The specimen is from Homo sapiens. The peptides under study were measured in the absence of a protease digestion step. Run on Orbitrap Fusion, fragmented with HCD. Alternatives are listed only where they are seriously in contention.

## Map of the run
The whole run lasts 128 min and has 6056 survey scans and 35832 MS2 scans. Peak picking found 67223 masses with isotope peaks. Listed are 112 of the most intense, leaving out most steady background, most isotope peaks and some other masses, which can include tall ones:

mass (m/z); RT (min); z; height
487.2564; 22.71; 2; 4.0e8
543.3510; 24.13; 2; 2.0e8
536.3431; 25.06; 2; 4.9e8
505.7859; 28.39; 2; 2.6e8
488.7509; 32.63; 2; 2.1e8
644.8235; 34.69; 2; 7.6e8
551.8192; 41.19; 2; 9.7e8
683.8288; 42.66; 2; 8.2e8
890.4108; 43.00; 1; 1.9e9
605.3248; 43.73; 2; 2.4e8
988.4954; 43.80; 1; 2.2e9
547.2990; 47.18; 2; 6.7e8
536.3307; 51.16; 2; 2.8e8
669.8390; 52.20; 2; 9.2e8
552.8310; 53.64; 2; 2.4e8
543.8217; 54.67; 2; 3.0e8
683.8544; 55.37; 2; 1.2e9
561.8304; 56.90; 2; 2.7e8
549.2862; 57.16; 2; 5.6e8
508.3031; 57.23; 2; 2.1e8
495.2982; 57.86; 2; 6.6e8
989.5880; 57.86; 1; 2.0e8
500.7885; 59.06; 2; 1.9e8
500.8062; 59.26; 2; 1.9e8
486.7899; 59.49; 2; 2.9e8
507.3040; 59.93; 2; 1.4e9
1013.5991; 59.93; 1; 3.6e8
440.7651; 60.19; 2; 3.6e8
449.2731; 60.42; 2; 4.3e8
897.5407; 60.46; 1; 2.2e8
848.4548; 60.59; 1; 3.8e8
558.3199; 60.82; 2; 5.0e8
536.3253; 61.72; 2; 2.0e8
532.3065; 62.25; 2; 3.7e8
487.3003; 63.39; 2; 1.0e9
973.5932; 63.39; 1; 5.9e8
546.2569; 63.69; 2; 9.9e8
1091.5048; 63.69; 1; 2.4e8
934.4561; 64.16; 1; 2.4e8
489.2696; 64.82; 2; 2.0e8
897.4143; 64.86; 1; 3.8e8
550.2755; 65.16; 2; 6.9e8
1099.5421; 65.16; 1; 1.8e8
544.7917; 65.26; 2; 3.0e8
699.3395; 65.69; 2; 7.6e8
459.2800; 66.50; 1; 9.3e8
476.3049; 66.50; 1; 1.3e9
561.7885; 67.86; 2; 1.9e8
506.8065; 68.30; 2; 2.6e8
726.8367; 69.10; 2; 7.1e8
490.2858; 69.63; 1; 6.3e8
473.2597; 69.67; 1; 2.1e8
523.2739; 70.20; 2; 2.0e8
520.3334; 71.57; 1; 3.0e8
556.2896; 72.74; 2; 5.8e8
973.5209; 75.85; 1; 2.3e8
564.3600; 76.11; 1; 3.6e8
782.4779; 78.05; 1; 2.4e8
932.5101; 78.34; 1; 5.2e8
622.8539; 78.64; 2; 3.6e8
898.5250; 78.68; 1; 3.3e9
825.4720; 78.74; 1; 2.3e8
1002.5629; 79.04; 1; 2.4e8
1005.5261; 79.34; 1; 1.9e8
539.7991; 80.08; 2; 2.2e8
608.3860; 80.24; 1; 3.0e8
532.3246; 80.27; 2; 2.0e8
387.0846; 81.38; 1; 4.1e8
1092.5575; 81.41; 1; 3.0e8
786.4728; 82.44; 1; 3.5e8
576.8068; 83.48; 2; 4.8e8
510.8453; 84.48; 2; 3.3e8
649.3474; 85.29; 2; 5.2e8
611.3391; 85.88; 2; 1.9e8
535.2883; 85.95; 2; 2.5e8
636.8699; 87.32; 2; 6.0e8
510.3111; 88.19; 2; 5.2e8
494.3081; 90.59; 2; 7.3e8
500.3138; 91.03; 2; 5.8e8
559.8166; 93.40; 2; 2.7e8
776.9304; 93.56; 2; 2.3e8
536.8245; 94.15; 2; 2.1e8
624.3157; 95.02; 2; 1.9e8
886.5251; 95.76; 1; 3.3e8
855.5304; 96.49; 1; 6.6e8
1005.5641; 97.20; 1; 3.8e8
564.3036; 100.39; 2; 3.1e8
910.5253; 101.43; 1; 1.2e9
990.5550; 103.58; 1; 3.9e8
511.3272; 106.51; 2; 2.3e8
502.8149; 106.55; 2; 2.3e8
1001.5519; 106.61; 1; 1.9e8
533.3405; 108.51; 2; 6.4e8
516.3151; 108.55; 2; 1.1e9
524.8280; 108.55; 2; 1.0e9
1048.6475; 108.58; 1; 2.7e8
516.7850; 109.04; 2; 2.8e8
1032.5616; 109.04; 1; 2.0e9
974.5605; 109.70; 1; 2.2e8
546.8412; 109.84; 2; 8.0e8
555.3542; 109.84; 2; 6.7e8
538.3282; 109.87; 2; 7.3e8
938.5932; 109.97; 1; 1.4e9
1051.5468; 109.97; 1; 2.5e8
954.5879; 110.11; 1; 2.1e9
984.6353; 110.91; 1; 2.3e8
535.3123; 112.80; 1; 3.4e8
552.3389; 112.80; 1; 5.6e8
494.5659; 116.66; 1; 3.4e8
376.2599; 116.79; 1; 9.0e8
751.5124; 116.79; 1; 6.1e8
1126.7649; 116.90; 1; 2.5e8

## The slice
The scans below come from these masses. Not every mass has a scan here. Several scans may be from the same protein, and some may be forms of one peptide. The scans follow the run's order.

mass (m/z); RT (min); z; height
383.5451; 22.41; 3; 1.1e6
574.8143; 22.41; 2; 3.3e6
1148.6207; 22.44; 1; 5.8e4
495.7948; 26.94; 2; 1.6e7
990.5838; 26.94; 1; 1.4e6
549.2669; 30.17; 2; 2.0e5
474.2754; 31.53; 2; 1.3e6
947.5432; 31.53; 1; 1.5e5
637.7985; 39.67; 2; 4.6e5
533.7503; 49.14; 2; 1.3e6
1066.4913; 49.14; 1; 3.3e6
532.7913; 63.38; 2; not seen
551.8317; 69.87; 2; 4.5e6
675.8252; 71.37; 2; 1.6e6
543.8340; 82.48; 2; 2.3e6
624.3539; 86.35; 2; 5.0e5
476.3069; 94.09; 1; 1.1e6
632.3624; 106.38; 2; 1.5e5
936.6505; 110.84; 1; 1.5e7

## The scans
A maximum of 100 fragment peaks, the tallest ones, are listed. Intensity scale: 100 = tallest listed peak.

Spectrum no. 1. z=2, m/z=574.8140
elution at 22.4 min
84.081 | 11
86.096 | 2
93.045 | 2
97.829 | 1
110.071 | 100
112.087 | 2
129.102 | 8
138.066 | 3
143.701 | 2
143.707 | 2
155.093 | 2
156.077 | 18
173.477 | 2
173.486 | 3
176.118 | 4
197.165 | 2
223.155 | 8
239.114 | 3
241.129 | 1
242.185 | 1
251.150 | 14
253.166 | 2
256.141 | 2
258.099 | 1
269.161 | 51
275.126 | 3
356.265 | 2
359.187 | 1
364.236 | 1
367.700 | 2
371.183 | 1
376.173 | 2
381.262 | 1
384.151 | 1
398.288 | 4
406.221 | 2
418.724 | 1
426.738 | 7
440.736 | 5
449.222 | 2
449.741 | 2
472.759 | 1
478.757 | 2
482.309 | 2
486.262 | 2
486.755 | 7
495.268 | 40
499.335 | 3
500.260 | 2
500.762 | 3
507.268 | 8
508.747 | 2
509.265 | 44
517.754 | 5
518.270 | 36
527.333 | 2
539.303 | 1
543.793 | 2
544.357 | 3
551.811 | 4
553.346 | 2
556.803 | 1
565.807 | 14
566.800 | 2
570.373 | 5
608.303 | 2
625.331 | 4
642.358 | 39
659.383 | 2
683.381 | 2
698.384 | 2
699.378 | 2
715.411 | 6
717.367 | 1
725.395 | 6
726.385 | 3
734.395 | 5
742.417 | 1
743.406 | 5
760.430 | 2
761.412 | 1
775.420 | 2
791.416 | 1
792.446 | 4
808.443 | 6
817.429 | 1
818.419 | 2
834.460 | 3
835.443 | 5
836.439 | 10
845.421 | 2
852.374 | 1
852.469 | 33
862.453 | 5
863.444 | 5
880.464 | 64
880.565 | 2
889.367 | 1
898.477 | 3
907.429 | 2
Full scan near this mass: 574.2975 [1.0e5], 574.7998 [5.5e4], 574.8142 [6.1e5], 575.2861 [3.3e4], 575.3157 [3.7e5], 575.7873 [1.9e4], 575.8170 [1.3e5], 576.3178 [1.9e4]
Likeliest peptide: KLREDTHHL
P(correct): 0.99
Alternative assignments: n/a
Peak labels:
  269.161 y2+
  406.221 y3+
  507.268 y4+
  376.173 y6++
  242.185 b2+
  398.288 b3+
  527.333 b4+
  642.358 b5+
  743.406 b6+
  880.464 b7+
  440.736 b7++
  509.265 b8++
  251.150 y2-H2O+
  381.262 b3-NH3+
  625.331 b5-NH3+
  725.395 b6-H2O+
  726.385 b6-NH3+
  862.453 b7-H2O+
  863.444 b7-NH3+
  500.260 b8-H2O++
  499.335 a4+
  715.411 a6+
  852.469 a7+
  565.807 parent-H2O++
  239.114 int. TH
  275.126 int. HH
  84.081 K-NH3 immonium
  86.096 L/I immonium
  110.071 H immonium
  112.087 R-NH3 immonium

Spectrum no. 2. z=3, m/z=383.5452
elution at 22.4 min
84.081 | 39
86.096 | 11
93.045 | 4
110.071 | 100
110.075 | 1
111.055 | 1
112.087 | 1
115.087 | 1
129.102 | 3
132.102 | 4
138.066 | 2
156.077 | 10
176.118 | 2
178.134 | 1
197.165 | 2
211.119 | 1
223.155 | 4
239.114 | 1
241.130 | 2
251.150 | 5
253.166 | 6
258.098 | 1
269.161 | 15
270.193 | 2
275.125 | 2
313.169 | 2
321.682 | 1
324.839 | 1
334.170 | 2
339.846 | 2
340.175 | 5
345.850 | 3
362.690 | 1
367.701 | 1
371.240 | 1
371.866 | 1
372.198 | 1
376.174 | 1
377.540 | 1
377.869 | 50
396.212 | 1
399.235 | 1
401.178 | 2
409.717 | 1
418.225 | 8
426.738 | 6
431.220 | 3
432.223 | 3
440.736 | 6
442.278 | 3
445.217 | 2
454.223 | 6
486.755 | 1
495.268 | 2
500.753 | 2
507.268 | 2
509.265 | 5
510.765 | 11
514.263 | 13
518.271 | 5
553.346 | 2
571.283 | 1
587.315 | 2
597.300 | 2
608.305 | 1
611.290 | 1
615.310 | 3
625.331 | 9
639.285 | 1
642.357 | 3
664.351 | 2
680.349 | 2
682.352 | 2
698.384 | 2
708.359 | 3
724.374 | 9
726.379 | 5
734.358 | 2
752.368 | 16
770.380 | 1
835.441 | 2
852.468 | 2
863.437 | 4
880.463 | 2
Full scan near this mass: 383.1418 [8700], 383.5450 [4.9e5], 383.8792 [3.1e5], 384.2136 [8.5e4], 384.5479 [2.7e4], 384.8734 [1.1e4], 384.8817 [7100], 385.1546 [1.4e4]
The same neutral mass as scan 1, at another charge and at about the same time. Shared peaks include that scan's b5+, b7+, b7++, b8++, y2+, y4+ and y6++.
Likeliest peptide: KLREDTHHL
P(correct): 0.99
Alternative assignments: n/a
Peak labels:
  132.102 y1+
  269.161 y2+
  507.268 y4+
  376.174 y6++
  454.223 y7++
  510.765 y8++
  642.357 b5+
  321.682 b5++
  880.463 b7+
  440.736 b7++
  509.265 b8++
  251.150 y2-H2O+
  445.217 y7-H2O++
  625.331 b5-NH3+
  313.169 b5-NH3++
  726.379 b6-NH3+
  863.437 b7-NH3+
  432.223 b7-NH3++
  500.753 b8-NH3++
  852.468 a7+
  377.540 parent-H2O+++
  377.869 parent-NH3+++
  211.119 int. TH-CO
  239.114 int. TH
  270.193 int. LR
  275.125 int. HH
  399.235 int. LRE
  401.178 int. RED
  514.263 int. LRED
  84.081 K-NH3 immonium
  86.096 L/I immonium
  110.071 H immonium
  112.087 R-NH3 immonium

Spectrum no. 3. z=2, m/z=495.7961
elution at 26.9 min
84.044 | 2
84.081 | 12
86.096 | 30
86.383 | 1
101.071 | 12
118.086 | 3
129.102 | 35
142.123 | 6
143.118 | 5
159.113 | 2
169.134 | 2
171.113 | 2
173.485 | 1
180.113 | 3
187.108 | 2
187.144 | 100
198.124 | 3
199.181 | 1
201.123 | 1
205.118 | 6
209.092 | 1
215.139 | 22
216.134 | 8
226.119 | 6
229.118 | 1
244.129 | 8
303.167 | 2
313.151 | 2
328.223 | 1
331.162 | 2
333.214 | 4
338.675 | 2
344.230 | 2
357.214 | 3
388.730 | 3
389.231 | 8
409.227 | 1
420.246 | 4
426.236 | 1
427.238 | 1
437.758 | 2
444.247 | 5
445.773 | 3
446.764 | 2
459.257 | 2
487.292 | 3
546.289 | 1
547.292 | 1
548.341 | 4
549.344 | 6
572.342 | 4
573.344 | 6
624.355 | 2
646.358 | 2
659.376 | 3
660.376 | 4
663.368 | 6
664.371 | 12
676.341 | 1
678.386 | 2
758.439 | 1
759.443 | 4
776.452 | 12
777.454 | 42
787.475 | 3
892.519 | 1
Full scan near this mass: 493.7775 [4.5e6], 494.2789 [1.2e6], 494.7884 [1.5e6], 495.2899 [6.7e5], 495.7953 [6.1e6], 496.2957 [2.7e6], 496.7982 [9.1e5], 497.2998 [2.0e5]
Likeliest peptide: TIIDKSKSV
P(correct): 0.99
Alternative assignments: n/a
Peak labels:
  118.086 y1+
  205.118 y2+
  333.214 y3+
  420.246 y4+
  548.341 y5+
  663.368 y6+
  776.452 y7+
  388.730 y7++
  215.139 b2+
  328.223 b3+
  187.108 y2-H2O+
  758.439 y7-H2O+
  187.144 a2+
  198.124 int. KS-H2O
  201.123 int. ID-CO
  216.134 int. KS
  229.118 int. ID
  244.129 int. DK
  303.167 int. SKS
  313.151 int. DKS-H2O
  331.162 int. DKS
  344.230 int. KSK
  357.214 int. IDK
  444.247 int. IDKS
  459.257 int. DKSK
  84.081 K-NH3 immonium
  86.096 L/I immonium

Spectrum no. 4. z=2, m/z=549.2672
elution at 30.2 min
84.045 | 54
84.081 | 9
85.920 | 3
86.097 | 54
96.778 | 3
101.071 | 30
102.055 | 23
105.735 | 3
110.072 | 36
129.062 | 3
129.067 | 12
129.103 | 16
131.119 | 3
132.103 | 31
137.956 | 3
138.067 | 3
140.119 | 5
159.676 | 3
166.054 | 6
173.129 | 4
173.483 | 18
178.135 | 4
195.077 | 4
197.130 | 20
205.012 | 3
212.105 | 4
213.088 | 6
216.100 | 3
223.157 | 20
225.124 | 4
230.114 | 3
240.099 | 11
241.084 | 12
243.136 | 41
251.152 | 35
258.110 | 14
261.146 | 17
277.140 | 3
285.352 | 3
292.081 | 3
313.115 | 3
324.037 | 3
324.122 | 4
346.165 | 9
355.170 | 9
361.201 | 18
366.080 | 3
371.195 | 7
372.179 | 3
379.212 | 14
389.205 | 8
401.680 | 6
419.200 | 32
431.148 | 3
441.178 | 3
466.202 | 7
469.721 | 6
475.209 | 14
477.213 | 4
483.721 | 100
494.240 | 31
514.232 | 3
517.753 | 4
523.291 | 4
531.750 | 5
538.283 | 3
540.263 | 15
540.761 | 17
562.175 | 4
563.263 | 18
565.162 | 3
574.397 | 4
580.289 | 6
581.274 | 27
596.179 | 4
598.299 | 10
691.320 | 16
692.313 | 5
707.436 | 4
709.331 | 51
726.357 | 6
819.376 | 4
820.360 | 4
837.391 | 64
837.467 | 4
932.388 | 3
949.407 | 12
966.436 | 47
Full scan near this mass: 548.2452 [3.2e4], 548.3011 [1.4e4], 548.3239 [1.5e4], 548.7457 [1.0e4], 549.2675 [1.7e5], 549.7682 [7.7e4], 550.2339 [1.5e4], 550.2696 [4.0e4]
Likeliest peptide: HLQDSQQEI
P(correct): 0.99
Alternative assignments: n/a
Peak labels:
  132.103 y1+
  261.146 y2+
  389.205 y3+
  251.152 b2+
  379.212 b3+
  494.240 b4+
  581.274 b5+
  709.331 b6+
  355.170 b6++
  837.391 b7+
  419.200 b7++
  966.436 b8+
  483.721 b8++
  243.136 y2-H2O+
  371.195 y3-H2O+
  372.179 y3-NH3+
  361.201 b3-H2O+
  477.213 b4-NH3+
  563.263 b5-H2O+
  691.320 b6-H2O+
  346.165 b6-H2O++
  819.376 b7-H2O+
  820.360 b7-NH3+
  949.407 b8-NH3+
  475.209 b8-NH3++
  223.157 a2+
  540.263 parent-H2O++
  540.761 parent-NH3++
  216.100 int. SQ
  230.114 int. QE-CO
  240.099 int. QE-H2O
  258.110 int. QE
  84.045 E-H2O immonium
  86.097 L/I immonium
  101.071 Q immonium
  102.055 E immonium
  110.072 H immonium

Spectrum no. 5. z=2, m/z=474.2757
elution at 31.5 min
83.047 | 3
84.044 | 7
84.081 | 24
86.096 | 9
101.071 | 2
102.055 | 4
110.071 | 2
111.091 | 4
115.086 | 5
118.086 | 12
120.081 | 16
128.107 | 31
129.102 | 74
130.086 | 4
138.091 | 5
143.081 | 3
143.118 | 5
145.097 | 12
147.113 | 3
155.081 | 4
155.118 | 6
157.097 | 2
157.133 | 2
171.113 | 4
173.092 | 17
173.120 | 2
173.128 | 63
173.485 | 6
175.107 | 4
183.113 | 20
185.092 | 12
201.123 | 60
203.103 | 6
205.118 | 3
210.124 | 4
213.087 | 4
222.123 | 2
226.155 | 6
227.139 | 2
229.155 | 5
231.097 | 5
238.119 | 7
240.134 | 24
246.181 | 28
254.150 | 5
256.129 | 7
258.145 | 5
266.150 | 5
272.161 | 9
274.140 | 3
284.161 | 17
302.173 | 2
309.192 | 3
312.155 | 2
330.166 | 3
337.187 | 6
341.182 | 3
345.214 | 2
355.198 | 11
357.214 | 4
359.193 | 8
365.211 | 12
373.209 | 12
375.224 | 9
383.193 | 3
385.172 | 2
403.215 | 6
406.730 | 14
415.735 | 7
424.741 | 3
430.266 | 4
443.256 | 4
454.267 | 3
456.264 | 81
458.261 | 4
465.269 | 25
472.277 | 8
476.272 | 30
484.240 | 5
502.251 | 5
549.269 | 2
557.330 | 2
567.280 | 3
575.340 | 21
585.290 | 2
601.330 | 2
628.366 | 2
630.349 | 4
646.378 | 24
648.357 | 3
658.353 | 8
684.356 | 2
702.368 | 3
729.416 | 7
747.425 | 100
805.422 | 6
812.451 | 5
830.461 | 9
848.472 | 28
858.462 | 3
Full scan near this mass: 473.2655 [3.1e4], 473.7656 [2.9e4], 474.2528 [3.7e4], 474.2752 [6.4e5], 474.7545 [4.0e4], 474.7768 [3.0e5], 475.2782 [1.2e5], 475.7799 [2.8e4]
Likeliest peptide: VTTAVTEKV
P(correct): 0.99
Alternative assignments: n/a
Peak labels:
  118.086 y1+
  246.181 y2+
  375.224 y3+
  476.272 y4+
  575.340 y5+
  646.378 y6+
  747.425 y7+
  848.472 y8+
  424.741 y8++
  201.123 b2+
  302.173 b3+
  373.209 b4+
  472.277 b5+
  702.368 b7+
  830.461 b8+
  415.735 b8++
  229.155 y2-NH3+
  357.214 y3-H2O+
  458.261 y4-H2O+
  557.330 y5-H2O+
  628.366 y6-H2O+
  729.416 y7-H2O+
  365.211 y7-H2O++
  183.113 b2-H2O+
  284.161 b3-H2O+
  355.198 b4-H2O+
  454.267 b5-H2O+
  684.356 b7-H2O+
  812.451 b8-H2O+
  406.730 b8-H2O++
  173.128 a2+
  345.214 a4+
  465.269 parent-H2O++
  143.118 int. AV-CO
  145.097 int. TA-CO
  155.081 int. TA-H2O
  171.113 int. AV
  173.092 int. TA
  175.107 int. TT-CO
  185.092 int. TT-H2O
  203.103 int. TT
  213.087 int. TE-H2O
  231.097 int. TE
  240.134 int. EK-H2O
  254.150 int. TAV-H2O
  256.129 int. TTA-H2O
  258.145 int. EK
  272.161 int. TAV
  274.140 int. TTA
  312.155 int. VTE-H2O
  330.166 int. VTE
  341.182 int. TEK-H2O
  359.193 int. TEK
  84.044 E-H2O immonium
  84.081 K-NH3 immonium
  102.055 E immonium
Likely interfering peptide: AAFGGNPKSV, 2+, precursor 474.25. Ions: b2+ 143.081, y2+ 205.118, y4+ 430.266, y6+ 601.330, y7+ 658.353, y8+ 805.422

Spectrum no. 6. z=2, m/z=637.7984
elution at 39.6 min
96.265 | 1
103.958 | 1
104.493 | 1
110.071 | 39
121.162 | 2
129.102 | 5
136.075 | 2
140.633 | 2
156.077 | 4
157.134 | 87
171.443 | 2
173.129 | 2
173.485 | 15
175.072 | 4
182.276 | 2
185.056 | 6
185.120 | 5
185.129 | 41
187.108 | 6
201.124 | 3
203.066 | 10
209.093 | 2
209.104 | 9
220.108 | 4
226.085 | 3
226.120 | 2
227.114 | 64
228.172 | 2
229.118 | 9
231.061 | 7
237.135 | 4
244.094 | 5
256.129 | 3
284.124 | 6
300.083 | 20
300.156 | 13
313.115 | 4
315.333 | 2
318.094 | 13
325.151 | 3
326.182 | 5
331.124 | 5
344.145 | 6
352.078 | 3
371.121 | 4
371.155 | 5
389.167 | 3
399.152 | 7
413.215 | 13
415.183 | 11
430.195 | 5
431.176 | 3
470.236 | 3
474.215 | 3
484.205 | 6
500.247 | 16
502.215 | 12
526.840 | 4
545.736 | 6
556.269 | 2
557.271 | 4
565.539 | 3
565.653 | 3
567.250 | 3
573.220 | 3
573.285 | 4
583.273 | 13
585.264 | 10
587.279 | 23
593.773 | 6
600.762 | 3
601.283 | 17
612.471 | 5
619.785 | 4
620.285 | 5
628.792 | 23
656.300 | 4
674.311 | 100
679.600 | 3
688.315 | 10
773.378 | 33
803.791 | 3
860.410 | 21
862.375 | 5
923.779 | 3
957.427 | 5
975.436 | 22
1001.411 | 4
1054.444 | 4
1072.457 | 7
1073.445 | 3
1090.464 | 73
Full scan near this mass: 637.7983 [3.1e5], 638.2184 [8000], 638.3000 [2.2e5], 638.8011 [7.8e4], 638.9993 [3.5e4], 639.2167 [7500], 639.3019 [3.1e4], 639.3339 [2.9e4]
Likeliest peptide: ALDDSVSSSSVHA
P(correct): 0.99
Alternative assignments: n/a
Peak labels:
  227.114 y2+
  326.182 y3+
  413.215 y4+
  500.247 y5+
  587.279 y6+
  674.311 y7+
  773.378 y8+
  860.410 y9+
  975.436 y10+
  1090.464 y11+
  545.736 y11++
  185.129 b2+
  300.156 b3+
  415.183 b4+
  502.215 b5+
  601.283 b6+
  688.315 b7+
  862.375 b9+
  209.104 y2-H2O+
  656.300 y7-H2O+
  957.427 y10-H2O+
  1072.457 y11-H2O+
  484.205 b5-H2O+
  583.273 b6-H2O+
  157.134 a2+
  573.285 a6+
  628.792 parent-H2O++
  175.072 int. SS
  185.056 int. DS-H2O
  187.108 int. SV
  201.124 int. LD-CO
  203.066 int. DS
  229.118 int. LD
  231.061 int. DD
  237.135 int. VH
  300.083 int. DDS-H2O
  318.094 int. DDS
  344.145 int. LDD
  389.167 int. DSVS
  431.176 int. LDDS
  110.071 H immonium

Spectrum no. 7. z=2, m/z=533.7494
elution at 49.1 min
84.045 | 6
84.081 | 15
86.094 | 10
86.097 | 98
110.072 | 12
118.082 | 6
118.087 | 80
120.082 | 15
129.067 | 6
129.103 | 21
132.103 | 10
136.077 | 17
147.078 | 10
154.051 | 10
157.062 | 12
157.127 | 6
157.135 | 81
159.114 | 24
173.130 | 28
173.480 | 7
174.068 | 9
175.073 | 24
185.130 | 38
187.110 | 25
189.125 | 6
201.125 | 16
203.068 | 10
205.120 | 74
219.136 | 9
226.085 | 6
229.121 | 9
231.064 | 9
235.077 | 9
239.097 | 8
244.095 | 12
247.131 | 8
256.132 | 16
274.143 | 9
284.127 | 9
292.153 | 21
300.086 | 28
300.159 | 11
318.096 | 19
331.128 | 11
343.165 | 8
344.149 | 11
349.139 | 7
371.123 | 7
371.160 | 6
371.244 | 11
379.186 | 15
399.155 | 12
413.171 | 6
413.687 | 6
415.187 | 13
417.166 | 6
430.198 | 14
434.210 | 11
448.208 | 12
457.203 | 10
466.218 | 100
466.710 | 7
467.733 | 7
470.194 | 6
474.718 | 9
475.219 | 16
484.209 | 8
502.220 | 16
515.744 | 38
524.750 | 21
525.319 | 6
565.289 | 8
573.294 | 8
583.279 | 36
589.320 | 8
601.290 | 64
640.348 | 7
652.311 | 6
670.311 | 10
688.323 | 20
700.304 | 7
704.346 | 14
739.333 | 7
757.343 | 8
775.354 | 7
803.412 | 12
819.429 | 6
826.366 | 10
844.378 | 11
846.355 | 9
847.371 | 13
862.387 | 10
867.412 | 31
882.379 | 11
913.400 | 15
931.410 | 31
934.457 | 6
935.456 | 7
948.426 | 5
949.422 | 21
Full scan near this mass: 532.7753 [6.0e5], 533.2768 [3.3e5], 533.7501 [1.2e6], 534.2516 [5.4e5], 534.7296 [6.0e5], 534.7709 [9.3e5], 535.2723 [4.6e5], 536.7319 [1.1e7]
Against scan 6, this peptide measures about 208.10 Da lighter. The peaks in common include that scan's b2+, b3+, b4+, b5+, b6+, b7+ and b9+. Shifted by that mass: that scan's y3+ to 118.087 (y1+ here), y4+ to 205.120 (y2+ here), y5+ to 292.153 (y3+ here), y6+ to 379.186 (y4+ here), y7+ to 466.218 (y5+ here).
Likeliest peptide: ALDDSVSSSSV
P(correct): 0.99
Alternative assignments: n/a
Peak labels:
  118.087 y1+
  205.120 y2+
  292.153 y3+
  379.186 y4+
  466.218 y5+
  565.289 y6+
  882.379 y9+
  185.130 b2+
  300.159 b3+
  415.187 b4+
  502.220 b5+
  601.290 b6+
  688.323 b7+
  775.354 b8+
  862.387 b9+
  949.422 b10+
  187.110 y2-H2O+
  274.143 y3-H2O+
  448.208 y5-H2O+
  484.209 b5-H2O+
  583.279 b6-H2O+
  670.311 b7-H2O+
  757.343 b8-H2O+
  844.378 b9-H2O+
  931.410 b10-H2O+
  157.135 a2+
  573.294 a6+
  524.750 parent-H2O++
  147.078 int. SS-CO
  157.062 int. SS-H2O
  175.073 int. SS
  203.068 int. DS
  229.121 int. LD
  231.064 int. DD
  300.086 int. DDS-H2O
  318.096 int. DDS
  344.149 int. LDD
  349.139 int. SSSS
  417.166 int. DDSV
  86.097 L/I immonium
Likely interfering peptide: SLYDAM(+15.99)PRV, 2+, precursor 534.26. Ions: b2+ 201.125, y3+ 371.244, y5+ 589.320, y6+ 704.346, y7+ 867.412

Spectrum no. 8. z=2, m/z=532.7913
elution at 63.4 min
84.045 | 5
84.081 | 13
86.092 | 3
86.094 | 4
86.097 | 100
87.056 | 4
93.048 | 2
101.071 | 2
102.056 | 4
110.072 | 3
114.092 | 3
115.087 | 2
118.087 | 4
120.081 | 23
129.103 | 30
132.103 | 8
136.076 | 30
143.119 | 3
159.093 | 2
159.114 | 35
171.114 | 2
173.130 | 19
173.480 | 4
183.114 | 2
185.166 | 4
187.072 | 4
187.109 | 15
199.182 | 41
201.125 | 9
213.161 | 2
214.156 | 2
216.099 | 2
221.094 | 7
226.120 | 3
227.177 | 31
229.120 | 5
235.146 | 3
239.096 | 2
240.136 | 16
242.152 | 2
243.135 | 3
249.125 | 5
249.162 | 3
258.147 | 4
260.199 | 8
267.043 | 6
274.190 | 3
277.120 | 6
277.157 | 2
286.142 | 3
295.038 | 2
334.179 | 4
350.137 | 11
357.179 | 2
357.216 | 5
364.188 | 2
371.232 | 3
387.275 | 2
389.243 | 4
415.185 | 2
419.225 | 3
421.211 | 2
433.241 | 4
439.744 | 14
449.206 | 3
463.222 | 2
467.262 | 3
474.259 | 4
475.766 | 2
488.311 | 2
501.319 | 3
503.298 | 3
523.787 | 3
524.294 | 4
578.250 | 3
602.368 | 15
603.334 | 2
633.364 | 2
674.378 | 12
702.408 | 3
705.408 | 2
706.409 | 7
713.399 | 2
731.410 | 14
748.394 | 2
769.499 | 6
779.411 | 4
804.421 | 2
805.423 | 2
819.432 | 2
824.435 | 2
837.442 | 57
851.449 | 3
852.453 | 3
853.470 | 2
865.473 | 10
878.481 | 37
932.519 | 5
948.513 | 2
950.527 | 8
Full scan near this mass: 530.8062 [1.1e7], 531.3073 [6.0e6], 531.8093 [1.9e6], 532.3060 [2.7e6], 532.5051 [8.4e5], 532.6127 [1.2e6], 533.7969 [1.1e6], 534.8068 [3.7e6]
Likeliest peptide: SVFETNIRV
P(correct): 0.99
Alternative assignments: n/a
Peak labels:
  118.087 y1+
  274.190 y2+
  387.275 y3+
  501.319 y4+
  602.368 y5+
  731.410 y6+
  878.481 y7+
  439.744 y7++
  187.109 b2+
  334.179 b3+
  463.222 b4+
  474.259 b8++
  713.399 y6-H2O+
  159.114 a2+
  523.787 parent-H2O++
  84.045 E-H2O immonium
  86.097 L/I immonium
  87.056 N immonium
  102.056 E immonium
  120.081 F immonium
Likely interfering peptide: ILYGEVEKL, 2+, precursor 532.31. Ions: y1+ 132.103, b2+ 227.177, y2+ 260.199, y3+ 389.243, y4+ 488.311, y6+ 674.378, b7+ 804.421, y7+ 837.442, b8+ 932.519, y8+ 950.527

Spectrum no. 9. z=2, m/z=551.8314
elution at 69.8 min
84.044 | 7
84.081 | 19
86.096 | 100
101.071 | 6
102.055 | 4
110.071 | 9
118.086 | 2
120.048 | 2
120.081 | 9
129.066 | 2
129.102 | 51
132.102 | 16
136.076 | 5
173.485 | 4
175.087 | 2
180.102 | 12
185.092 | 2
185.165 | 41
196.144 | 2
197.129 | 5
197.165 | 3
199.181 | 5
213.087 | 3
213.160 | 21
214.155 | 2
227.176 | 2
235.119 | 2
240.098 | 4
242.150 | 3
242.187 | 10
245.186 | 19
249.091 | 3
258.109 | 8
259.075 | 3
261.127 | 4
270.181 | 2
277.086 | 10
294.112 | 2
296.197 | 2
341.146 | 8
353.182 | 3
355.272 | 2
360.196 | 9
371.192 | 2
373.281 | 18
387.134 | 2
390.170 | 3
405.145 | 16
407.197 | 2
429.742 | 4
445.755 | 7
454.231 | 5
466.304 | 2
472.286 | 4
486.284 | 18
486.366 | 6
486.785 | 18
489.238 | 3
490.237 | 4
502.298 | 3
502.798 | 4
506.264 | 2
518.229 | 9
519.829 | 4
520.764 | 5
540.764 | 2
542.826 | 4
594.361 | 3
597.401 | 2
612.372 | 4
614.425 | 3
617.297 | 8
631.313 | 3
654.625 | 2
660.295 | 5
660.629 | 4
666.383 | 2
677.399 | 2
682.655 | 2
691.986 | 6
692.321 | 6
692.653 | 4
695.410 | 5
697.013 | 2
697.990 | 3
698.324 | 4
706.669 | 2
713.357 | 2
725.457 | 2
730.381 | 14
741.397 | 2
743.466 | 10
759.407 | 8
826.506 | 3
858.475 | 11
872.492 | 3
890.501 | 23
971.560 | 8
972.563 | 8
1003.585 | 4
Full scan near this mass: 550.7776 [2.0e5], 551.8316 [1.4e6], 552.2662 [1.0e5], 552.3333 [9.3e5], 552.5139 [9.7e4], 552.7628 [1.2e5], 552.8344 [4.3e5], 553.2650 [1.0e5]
Likeliest peptide: VLM(+15.99)EQIKLL
P(correct): 0.99
Alternative assignments: n/a
Peak labels:
  132.102 y1+
  245.186 y2+
  373.281 y3+
  486.366 y4+
  614.425 y5+
  743.466 y6+
  890.501 y7+
  445.755 y7++
  1003.585 y8+
  502.298 y8++
  213.160 b2+
  360.196 b3+
  489.238 b4+
  617.297 b5+
  730.381 b6+
  858.475 b7+
  429.742 b7++
  971.560 b8+
  486.284 b8++
  227.176 y2-H2O+
  355.272 y3-H2O+
  597.401 y5-NH3+
  725.457 y6-H2O+
  826.506 y7-CH4SO+
  872.492 y7-H2O+
  296.197 b3-CH4SO+
  666.383 b6-CH4SO+
  713.357 b6-NH3+
  185.165 a2+
  519.829 parent-CH4SO++
  542.826 parent-H2O++
  214.155 int. QI-CO
  240.098 int. EQ-H2O
  242.150 int. QI
  242.187 int. IK
  249.091 int. M(+15.99)E-CO
  258.109 int. EQ
  259.075 int. M(+15.99)E-H2O
  261.127 int. LM(+15.99)
  277.086 int. M(+15.99)E
  353.182 int. EQI-H2O
  371.192 int. EQI
  387.134 int. M(+15.99)EQ-H2O
  390.170 int. LM(+15.99)E
  405.145 int. M(+15.99)EQ
  518.229 int. LM(+15.99)EQ
  84.044 E-H2O immonium
  84.081 K-NH3 immonium
  86.096 L/I immonium
  101.071 Q immonium
  102.055 E immonium
  486.785 b8++ M+1
  502.798 y8++ M+1
  972.563 b8+ M+1

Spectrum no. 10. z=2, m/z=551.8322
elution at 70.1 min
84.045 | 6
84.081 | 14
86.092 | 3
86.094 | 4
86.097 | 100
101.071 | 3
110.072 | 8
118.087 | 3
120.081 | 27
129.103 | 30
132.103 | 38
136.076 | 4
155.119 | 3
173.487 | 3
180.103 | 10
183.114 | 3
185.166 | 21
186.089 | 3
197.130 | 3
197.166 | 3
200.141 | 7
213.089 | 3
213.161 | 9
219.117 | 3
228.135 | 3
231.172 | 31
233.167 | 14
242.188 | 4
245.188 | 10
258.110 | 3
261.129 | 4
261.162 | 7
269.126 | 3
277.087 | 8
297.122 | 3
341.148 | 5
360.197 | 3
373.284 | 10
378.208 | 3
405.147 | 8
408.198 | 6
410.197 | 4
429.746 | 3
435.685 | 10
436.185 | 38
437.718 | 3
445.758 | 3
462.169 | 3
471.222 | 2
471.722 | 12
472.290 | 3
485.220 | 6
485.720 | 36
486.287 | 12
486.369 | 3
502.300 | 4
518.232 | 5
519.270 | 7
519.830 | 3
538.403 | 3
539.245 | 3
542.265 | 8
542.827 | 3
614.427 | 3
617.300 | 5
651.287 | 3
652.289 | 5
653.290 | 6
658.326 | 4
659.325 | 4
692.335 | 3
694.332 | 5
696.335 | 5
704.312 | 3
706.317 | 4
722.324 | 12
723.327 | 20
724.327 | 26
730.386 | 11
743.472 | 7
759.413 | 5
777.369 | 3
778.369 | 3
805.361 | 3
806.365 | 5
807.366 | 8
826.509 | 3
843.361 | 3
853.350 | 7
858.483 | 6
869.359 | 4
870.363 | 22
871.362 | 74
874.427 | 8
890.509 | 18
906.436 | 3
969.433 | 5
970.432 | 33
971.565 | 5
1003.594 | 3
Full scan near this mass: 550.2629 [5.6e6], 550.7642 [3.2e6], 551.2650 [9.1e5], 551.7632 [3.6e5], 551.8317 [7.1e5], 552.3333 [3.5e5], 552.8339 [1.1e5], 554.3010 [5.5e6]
Same precursor as scan 9 and at about the same time. Shared peaks include that scan's y3+, y4+, y5+, y6+, y7+, y7++, y8+ and y8++.
Likeliest peptide: VLM(+15.99)EQIKLL
P(correct): 0.99
Alternative assignments: n/a
Peak labels:
  132.103 y1+
  245.188 y2+
  373.284 y3+
  486.369 y4+
  614.427 y5+
  743.472 y6+
  890.509 y7+
  445.758 y7++
  1003.594 y8+
  502.300 y8++
  213.161 b2+
  360.197 b3+
  617.300 b5+
  730.386 b6+
  858.483 b7+
  429.746 b7++
  971.565 b8+
  486.287 b8++
  826.509 y7-CH4SO+
  185.166 a2+
  542.827 parent-H2O++
  405.147 int. M(+15.99)EQ
  518.232 int. LM(+15.99)EQ
  84.045 E-H2O immonium
  84.081 K-NH3 immonium
  86.097 L/I immonium
  101.071 Q immonium

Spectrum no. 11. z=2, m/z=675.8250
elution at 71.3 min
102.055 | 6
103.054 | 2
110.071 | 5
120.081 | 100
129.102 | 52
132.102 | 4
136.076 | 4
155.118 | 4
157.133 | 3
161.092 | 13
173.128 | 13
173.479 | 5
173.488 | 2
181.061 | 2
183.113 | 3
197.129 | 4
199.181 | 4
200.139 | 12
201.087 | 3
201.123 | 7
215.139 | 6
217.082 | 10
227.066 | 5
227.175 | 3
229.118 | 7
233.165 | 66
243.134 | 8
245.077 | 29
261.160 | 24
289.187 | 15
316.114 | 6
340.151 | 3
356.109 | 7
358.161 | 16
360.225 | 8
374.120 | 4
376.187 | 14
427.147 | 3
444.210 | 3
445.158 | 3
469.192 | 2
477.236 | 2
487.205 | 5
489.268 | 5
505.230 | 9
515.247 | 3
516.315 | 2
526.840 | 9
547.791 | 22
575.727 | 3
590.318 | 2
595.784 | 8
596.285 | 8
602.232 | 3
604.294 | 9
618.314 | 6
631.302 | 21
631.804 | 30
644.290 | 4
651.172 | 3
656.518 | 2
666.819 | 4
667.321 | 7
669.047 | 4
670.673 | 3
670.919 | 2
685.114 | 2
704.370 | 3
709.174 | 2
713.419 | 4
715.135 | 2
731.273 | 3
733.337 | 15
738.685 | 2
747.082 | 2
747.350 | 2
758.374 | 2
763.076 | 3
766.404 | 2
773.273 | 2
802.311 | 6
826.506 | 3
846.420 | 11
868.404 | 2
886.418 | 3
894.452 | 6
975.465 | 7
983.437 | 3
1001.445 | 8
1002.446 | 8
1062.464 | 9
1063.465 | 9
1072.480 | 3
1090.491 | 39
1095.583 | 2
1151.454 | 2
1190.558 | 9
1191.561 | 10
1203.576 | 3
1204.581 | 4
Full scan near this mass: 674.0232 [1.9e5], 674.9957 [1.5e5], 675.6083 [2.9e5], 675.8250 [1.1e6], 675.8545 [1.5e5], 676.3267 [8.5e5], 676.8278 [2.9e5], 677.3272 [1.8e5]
Likeliest peptide: FLDELEDEAKAA
P(correct): 0.99
Alternative assignments: n/a
Peak labels:
  161.092 y2+
  289.187 y3+
  360.225 y4+
  489.268 y5+
  604.294 y6+
  733.337 y7+
  846.420 y8+
  975.465 y9+
  1090.491 y10+
  1203.576 y11+
  261.160 b2+
  376.187 b3+
  505.230 b4+
  618.314 b5+
  747.350 b6+
  1062.464 b9+
  1190.558 b10+
  595.784 b10++
  631.302 b11++
  1072.480 y10-H2O+
  233.165 a2+
  477.236 a4+
  590.318 a5+
  666.819 parent-H2O++
  200.139 int. AK
  201.087 int. EA
  201.123 int. LD-CO
  215.139 int. EL-CO
  217.082 int. DE-CO
  227.066 int. DE-H2O
  229.118 int. LD
  243.134 int. EL
  245.077 int. DE
  316.114 int. DEA
  340.151 int. LDE-H2O
  356.109 int. EDE-H2O
  358.161 int. LDE
  374.120 int. EDE
  444.210 int. DEAK
  445.158 int. EDEA
  487.205 int. DELE
  102.055 E immonium
  120.081 F immonium
  596.285 b10++ M+1
  631.804 b11++ M+1
  667.321 parent-H2O++ M+1
  1063.465 b9+ M+1
  1191.561 b10+ M+1
  1204.581 y11+ M+1

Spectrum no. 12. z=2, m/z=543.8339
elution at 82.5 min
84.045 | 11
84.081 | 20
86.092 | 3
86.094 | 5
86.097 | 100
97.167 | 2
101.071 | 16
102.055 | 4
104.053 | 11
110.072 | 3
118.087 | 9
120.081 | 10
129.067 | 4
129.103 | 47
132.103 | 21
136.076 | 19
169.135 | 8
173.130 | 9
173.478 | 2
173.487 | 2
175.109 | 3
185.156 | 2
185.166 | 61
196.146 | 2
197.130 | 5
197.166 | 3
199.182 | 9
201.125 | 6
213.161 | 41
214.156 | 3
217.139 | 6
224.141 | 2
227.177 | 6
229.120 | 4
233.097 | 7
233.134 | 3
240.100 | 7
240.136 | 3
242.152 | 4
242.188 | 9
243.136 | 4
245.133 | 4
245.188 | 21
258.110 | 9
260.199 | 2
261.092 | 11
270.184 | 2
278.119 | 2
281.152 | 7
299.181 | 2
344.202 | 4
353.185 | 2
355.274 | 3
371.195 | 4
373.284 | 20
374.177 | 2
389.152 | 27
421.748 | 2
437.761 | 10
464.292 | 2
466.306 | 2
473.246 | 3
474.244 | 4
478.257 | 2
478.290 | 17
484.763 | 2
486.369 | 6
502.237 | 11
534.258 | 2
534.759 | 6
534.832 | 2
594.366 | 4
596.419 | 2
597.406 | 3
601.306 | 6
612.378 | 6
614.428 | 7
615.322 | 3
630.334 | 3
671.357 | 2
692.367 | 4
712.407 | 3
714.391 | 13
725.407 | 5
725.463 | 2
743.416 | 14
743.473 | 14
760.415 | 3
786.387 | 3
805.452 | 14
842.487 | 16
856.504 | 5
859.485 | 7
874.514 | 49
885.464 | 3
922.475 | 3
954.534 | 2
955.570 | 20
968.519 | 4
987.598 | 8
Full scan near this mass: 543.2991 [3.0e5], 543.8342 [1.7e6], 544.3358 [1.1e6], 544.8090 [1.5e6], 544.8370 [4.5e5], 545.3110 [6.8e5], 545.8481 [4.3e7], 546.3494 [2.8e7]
Against scan 9, the neutral mass is about 16.00 Da lighter. The peaks in common include scan 9's b2+, y1+, y2+, y3+, y4+, y5+ and y6+. Shifted by that mass: that scan's b3+ to 344.202, b4+ to 473.246, b5+ to 601.306, b6+ to 714.391, b7+ to 842.487.
Likeliest peptide: VLMEQIKLL
P(correct): 0.99
Alternative assignments: n/a
Peak labels:
  132.103 y1+
  245.188 y2+
  373.284 y3+
  486.369 y4+
  614.428 y5+
  743.473 y6+
  874.514 y7+
  437.761 y7++
  987.598 y8+
  213.161 b2+
  344.202 b3+
  473.246 b4+
  601.306 b5+
  714.391 b6+
  842.487 b7+
  421.748 b7++
  955.570 b8+
  478.290 b8++
  227.177 y2-H2O+
  355.274 y3-H2O+
  597.406 y5-NH3+
  725.463 y6-H2O+
  856.504 y7-H2O+
  185.166 a2+
  534.832 parent-H2O++
  214.156 int. QI-CO
  217.139 int. LM-CO
  233.097 int. ME-CO
  240.100 int. EQ-H2O
  242.152 int. QI
  242.188 int. IK
  245.133 int. LM
  258.110 int. EQ
  261.092 int. ME
  353.185 int. EQI-H2O
  371.195 int. EQI
  374.177 int. LME
  389.152 int. MEQ
  502.237 int. LMEQ
  84.045 E-H2O immonium
  84.081 K-NH3 immonium
  86.097 L/I immonium
  101.071 Q immonium
  102.055 E immonium
  104.053 M immonium

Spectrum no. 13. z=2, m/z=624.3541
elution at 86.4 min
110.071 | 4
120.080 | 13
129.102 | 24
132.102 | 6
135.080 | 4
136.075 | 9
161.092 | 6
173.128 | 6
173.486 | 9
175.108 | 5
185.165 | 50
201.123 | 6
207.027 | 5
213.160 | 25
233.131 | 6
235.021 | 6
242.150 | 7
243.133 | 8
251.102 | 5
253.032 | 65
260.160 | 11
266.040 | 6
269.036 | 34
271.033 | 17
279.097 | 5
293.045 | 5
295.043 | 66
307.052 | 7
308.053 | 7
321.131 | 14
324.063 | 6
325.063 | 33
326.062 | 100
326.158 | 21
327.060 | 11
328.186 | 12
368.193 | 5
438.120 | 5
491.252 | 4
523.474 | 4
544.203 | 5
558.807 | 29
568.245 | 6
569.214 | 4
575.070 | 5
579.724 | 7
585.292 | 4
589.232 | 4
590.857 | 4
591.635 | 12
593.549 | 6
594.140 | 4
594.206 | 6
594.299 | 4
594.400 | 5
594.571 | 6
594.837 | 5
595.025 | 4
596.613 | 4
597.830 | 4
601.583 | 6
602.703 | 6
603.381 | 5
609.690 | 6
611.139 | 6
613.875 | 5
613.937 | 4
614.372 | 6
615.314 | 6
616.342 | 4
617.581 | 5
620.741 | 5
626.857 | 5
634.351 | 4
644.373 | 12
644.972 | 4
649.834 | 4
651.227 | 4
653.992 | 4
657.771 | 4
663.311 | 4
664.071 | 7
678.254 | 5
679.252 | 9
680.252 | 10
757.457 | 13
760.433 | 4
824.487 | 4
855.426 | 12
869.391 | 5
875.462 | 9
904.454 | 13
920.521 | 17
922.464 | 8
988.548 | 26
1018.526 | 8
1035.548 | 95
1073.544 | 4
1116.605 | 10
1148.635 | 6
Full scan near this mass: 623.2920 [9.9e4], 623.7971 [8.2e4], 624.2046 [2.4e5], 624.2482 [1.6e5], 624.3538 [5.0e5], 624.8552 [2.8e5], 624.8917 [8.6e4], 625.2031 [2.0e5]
Likeliest peptide: VIDYIRDLQL
P(correct): 0.99
Alternative assignments: n/a
Peak labels:
  132.102 y1+
  260.160 y2+
  644.373 y5+
  757.457 y6+
  920.521 y7+
  1035.548 y8+
  1148.635 y9+
  213.160 b2+
  328.186 b3+
  491.252 b4+
  760.433 b6+
  875.462 b7+
  988.548 b8+
  1116.605 b9+
  558.807 b9++
  242.150 y2-H2O+
  243.133 y2-NH3+
  1018.526 y8-NH3+
  185.165 a2+
  136.075 Y immonium

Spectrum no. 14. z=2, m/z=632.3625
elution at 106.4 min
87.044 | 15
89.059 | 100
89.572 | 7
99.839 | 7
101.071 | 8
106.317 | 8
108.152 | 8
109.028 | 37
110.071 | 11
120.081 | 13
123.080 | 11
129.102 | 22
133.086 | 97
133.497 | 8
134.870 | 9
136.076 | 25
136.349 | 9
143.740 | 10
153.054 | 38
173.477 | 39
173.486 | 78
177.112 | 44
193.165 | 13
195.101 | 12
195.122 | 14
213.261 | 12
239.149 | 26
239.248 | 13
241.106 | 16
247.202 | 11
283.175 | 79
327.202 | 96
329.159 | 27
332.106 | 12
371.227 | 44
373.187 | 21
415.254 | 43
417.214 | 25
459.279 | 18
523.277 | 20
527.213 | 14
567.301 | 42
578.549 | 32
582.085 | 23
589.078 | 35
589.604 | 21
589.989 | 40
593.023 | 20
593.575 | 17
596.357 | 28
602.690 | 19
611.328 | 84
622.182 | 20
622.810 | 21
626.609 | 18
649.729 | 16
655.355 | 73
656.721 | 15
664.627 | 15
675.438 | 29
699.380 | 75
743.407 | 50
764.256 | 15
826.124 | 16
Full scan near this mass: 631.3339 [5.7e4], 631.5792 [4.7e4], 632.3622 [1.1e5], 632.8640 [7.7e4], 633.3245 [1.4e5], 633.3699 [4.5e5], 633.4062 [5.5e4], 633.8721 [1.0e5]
Likeliest peptide: none found

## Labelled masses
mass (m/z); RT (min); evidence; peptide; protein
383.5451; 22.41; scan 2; KLREDTHHL; HMGCS1
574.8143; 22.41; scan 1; KLREDTHHL; HMGCS1
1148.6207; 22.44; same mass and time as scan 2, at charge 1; KLREDTHHL; HMGCS1
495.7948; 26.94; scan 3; TIIDKSKSV; HMGCS1
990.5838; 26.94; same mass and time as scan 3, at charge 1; TIIDKSKSV; HMGCS1
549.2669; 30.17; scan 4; HLQDSQQEI; EPS15
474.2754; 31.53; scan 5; VTTAVTEKV; EPS15
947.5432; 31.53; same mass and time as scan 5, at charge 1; VTTAVTEKV; EPS15
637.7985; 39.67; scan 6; ALDDSVSSSSVHA; RGPD3 (or a close relative)
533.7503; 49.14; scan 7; ALDDSVSSSSV; RGPD3 (or a close relative)
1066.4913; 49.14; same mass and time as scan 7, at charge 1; ALDDSVSSSSV; RGPD3 (or a close relative)
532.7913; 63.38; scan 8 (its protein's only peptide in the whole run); SVFETNIRV; EDEM3 (or a close relative) (rests on one peptide)
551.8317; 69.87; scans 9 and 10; VLM(+15.99)EQIKLL; RGPD3 (or a close relative)
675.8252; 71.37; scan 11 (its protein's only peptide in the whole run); FLDELEDEAKAA; COA3 (rests on one peptide)
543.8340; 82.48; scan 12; VLMEQIKLL; RGPD3 (or a close relative)
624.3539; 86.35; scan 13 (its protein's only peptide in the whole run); VIDYIRDLQL; ID1 (rests on one peptide)
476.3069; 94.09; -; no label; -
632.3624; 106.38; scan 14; no label; -
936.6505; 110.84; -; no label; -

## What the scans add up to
- Scans 1, 2 and 3: 2 peptides of Hydroxymethylglutaryl-CoA synthase, cytoplasmic (HMGCS1, Q01581). These scans cover residues 96-104 and 428-436 of its 520 residues.
- Scans 4 and 5: 2 peptides of Epidermal growth factor receptor substrate 15 (EPS15, P42566). These scans cover residues 481-489 and 577-585 of its 896 residues.
- Scans 6, 7, 9, 10 and 12: 3 peptides of RanBP2-like and GRIP domain-containing protein 3 (RGPD3, A6NKT7). These scans cover residues 1258-1270 and 1682-1690 of its 1758 residues. Each could also come from a close relative.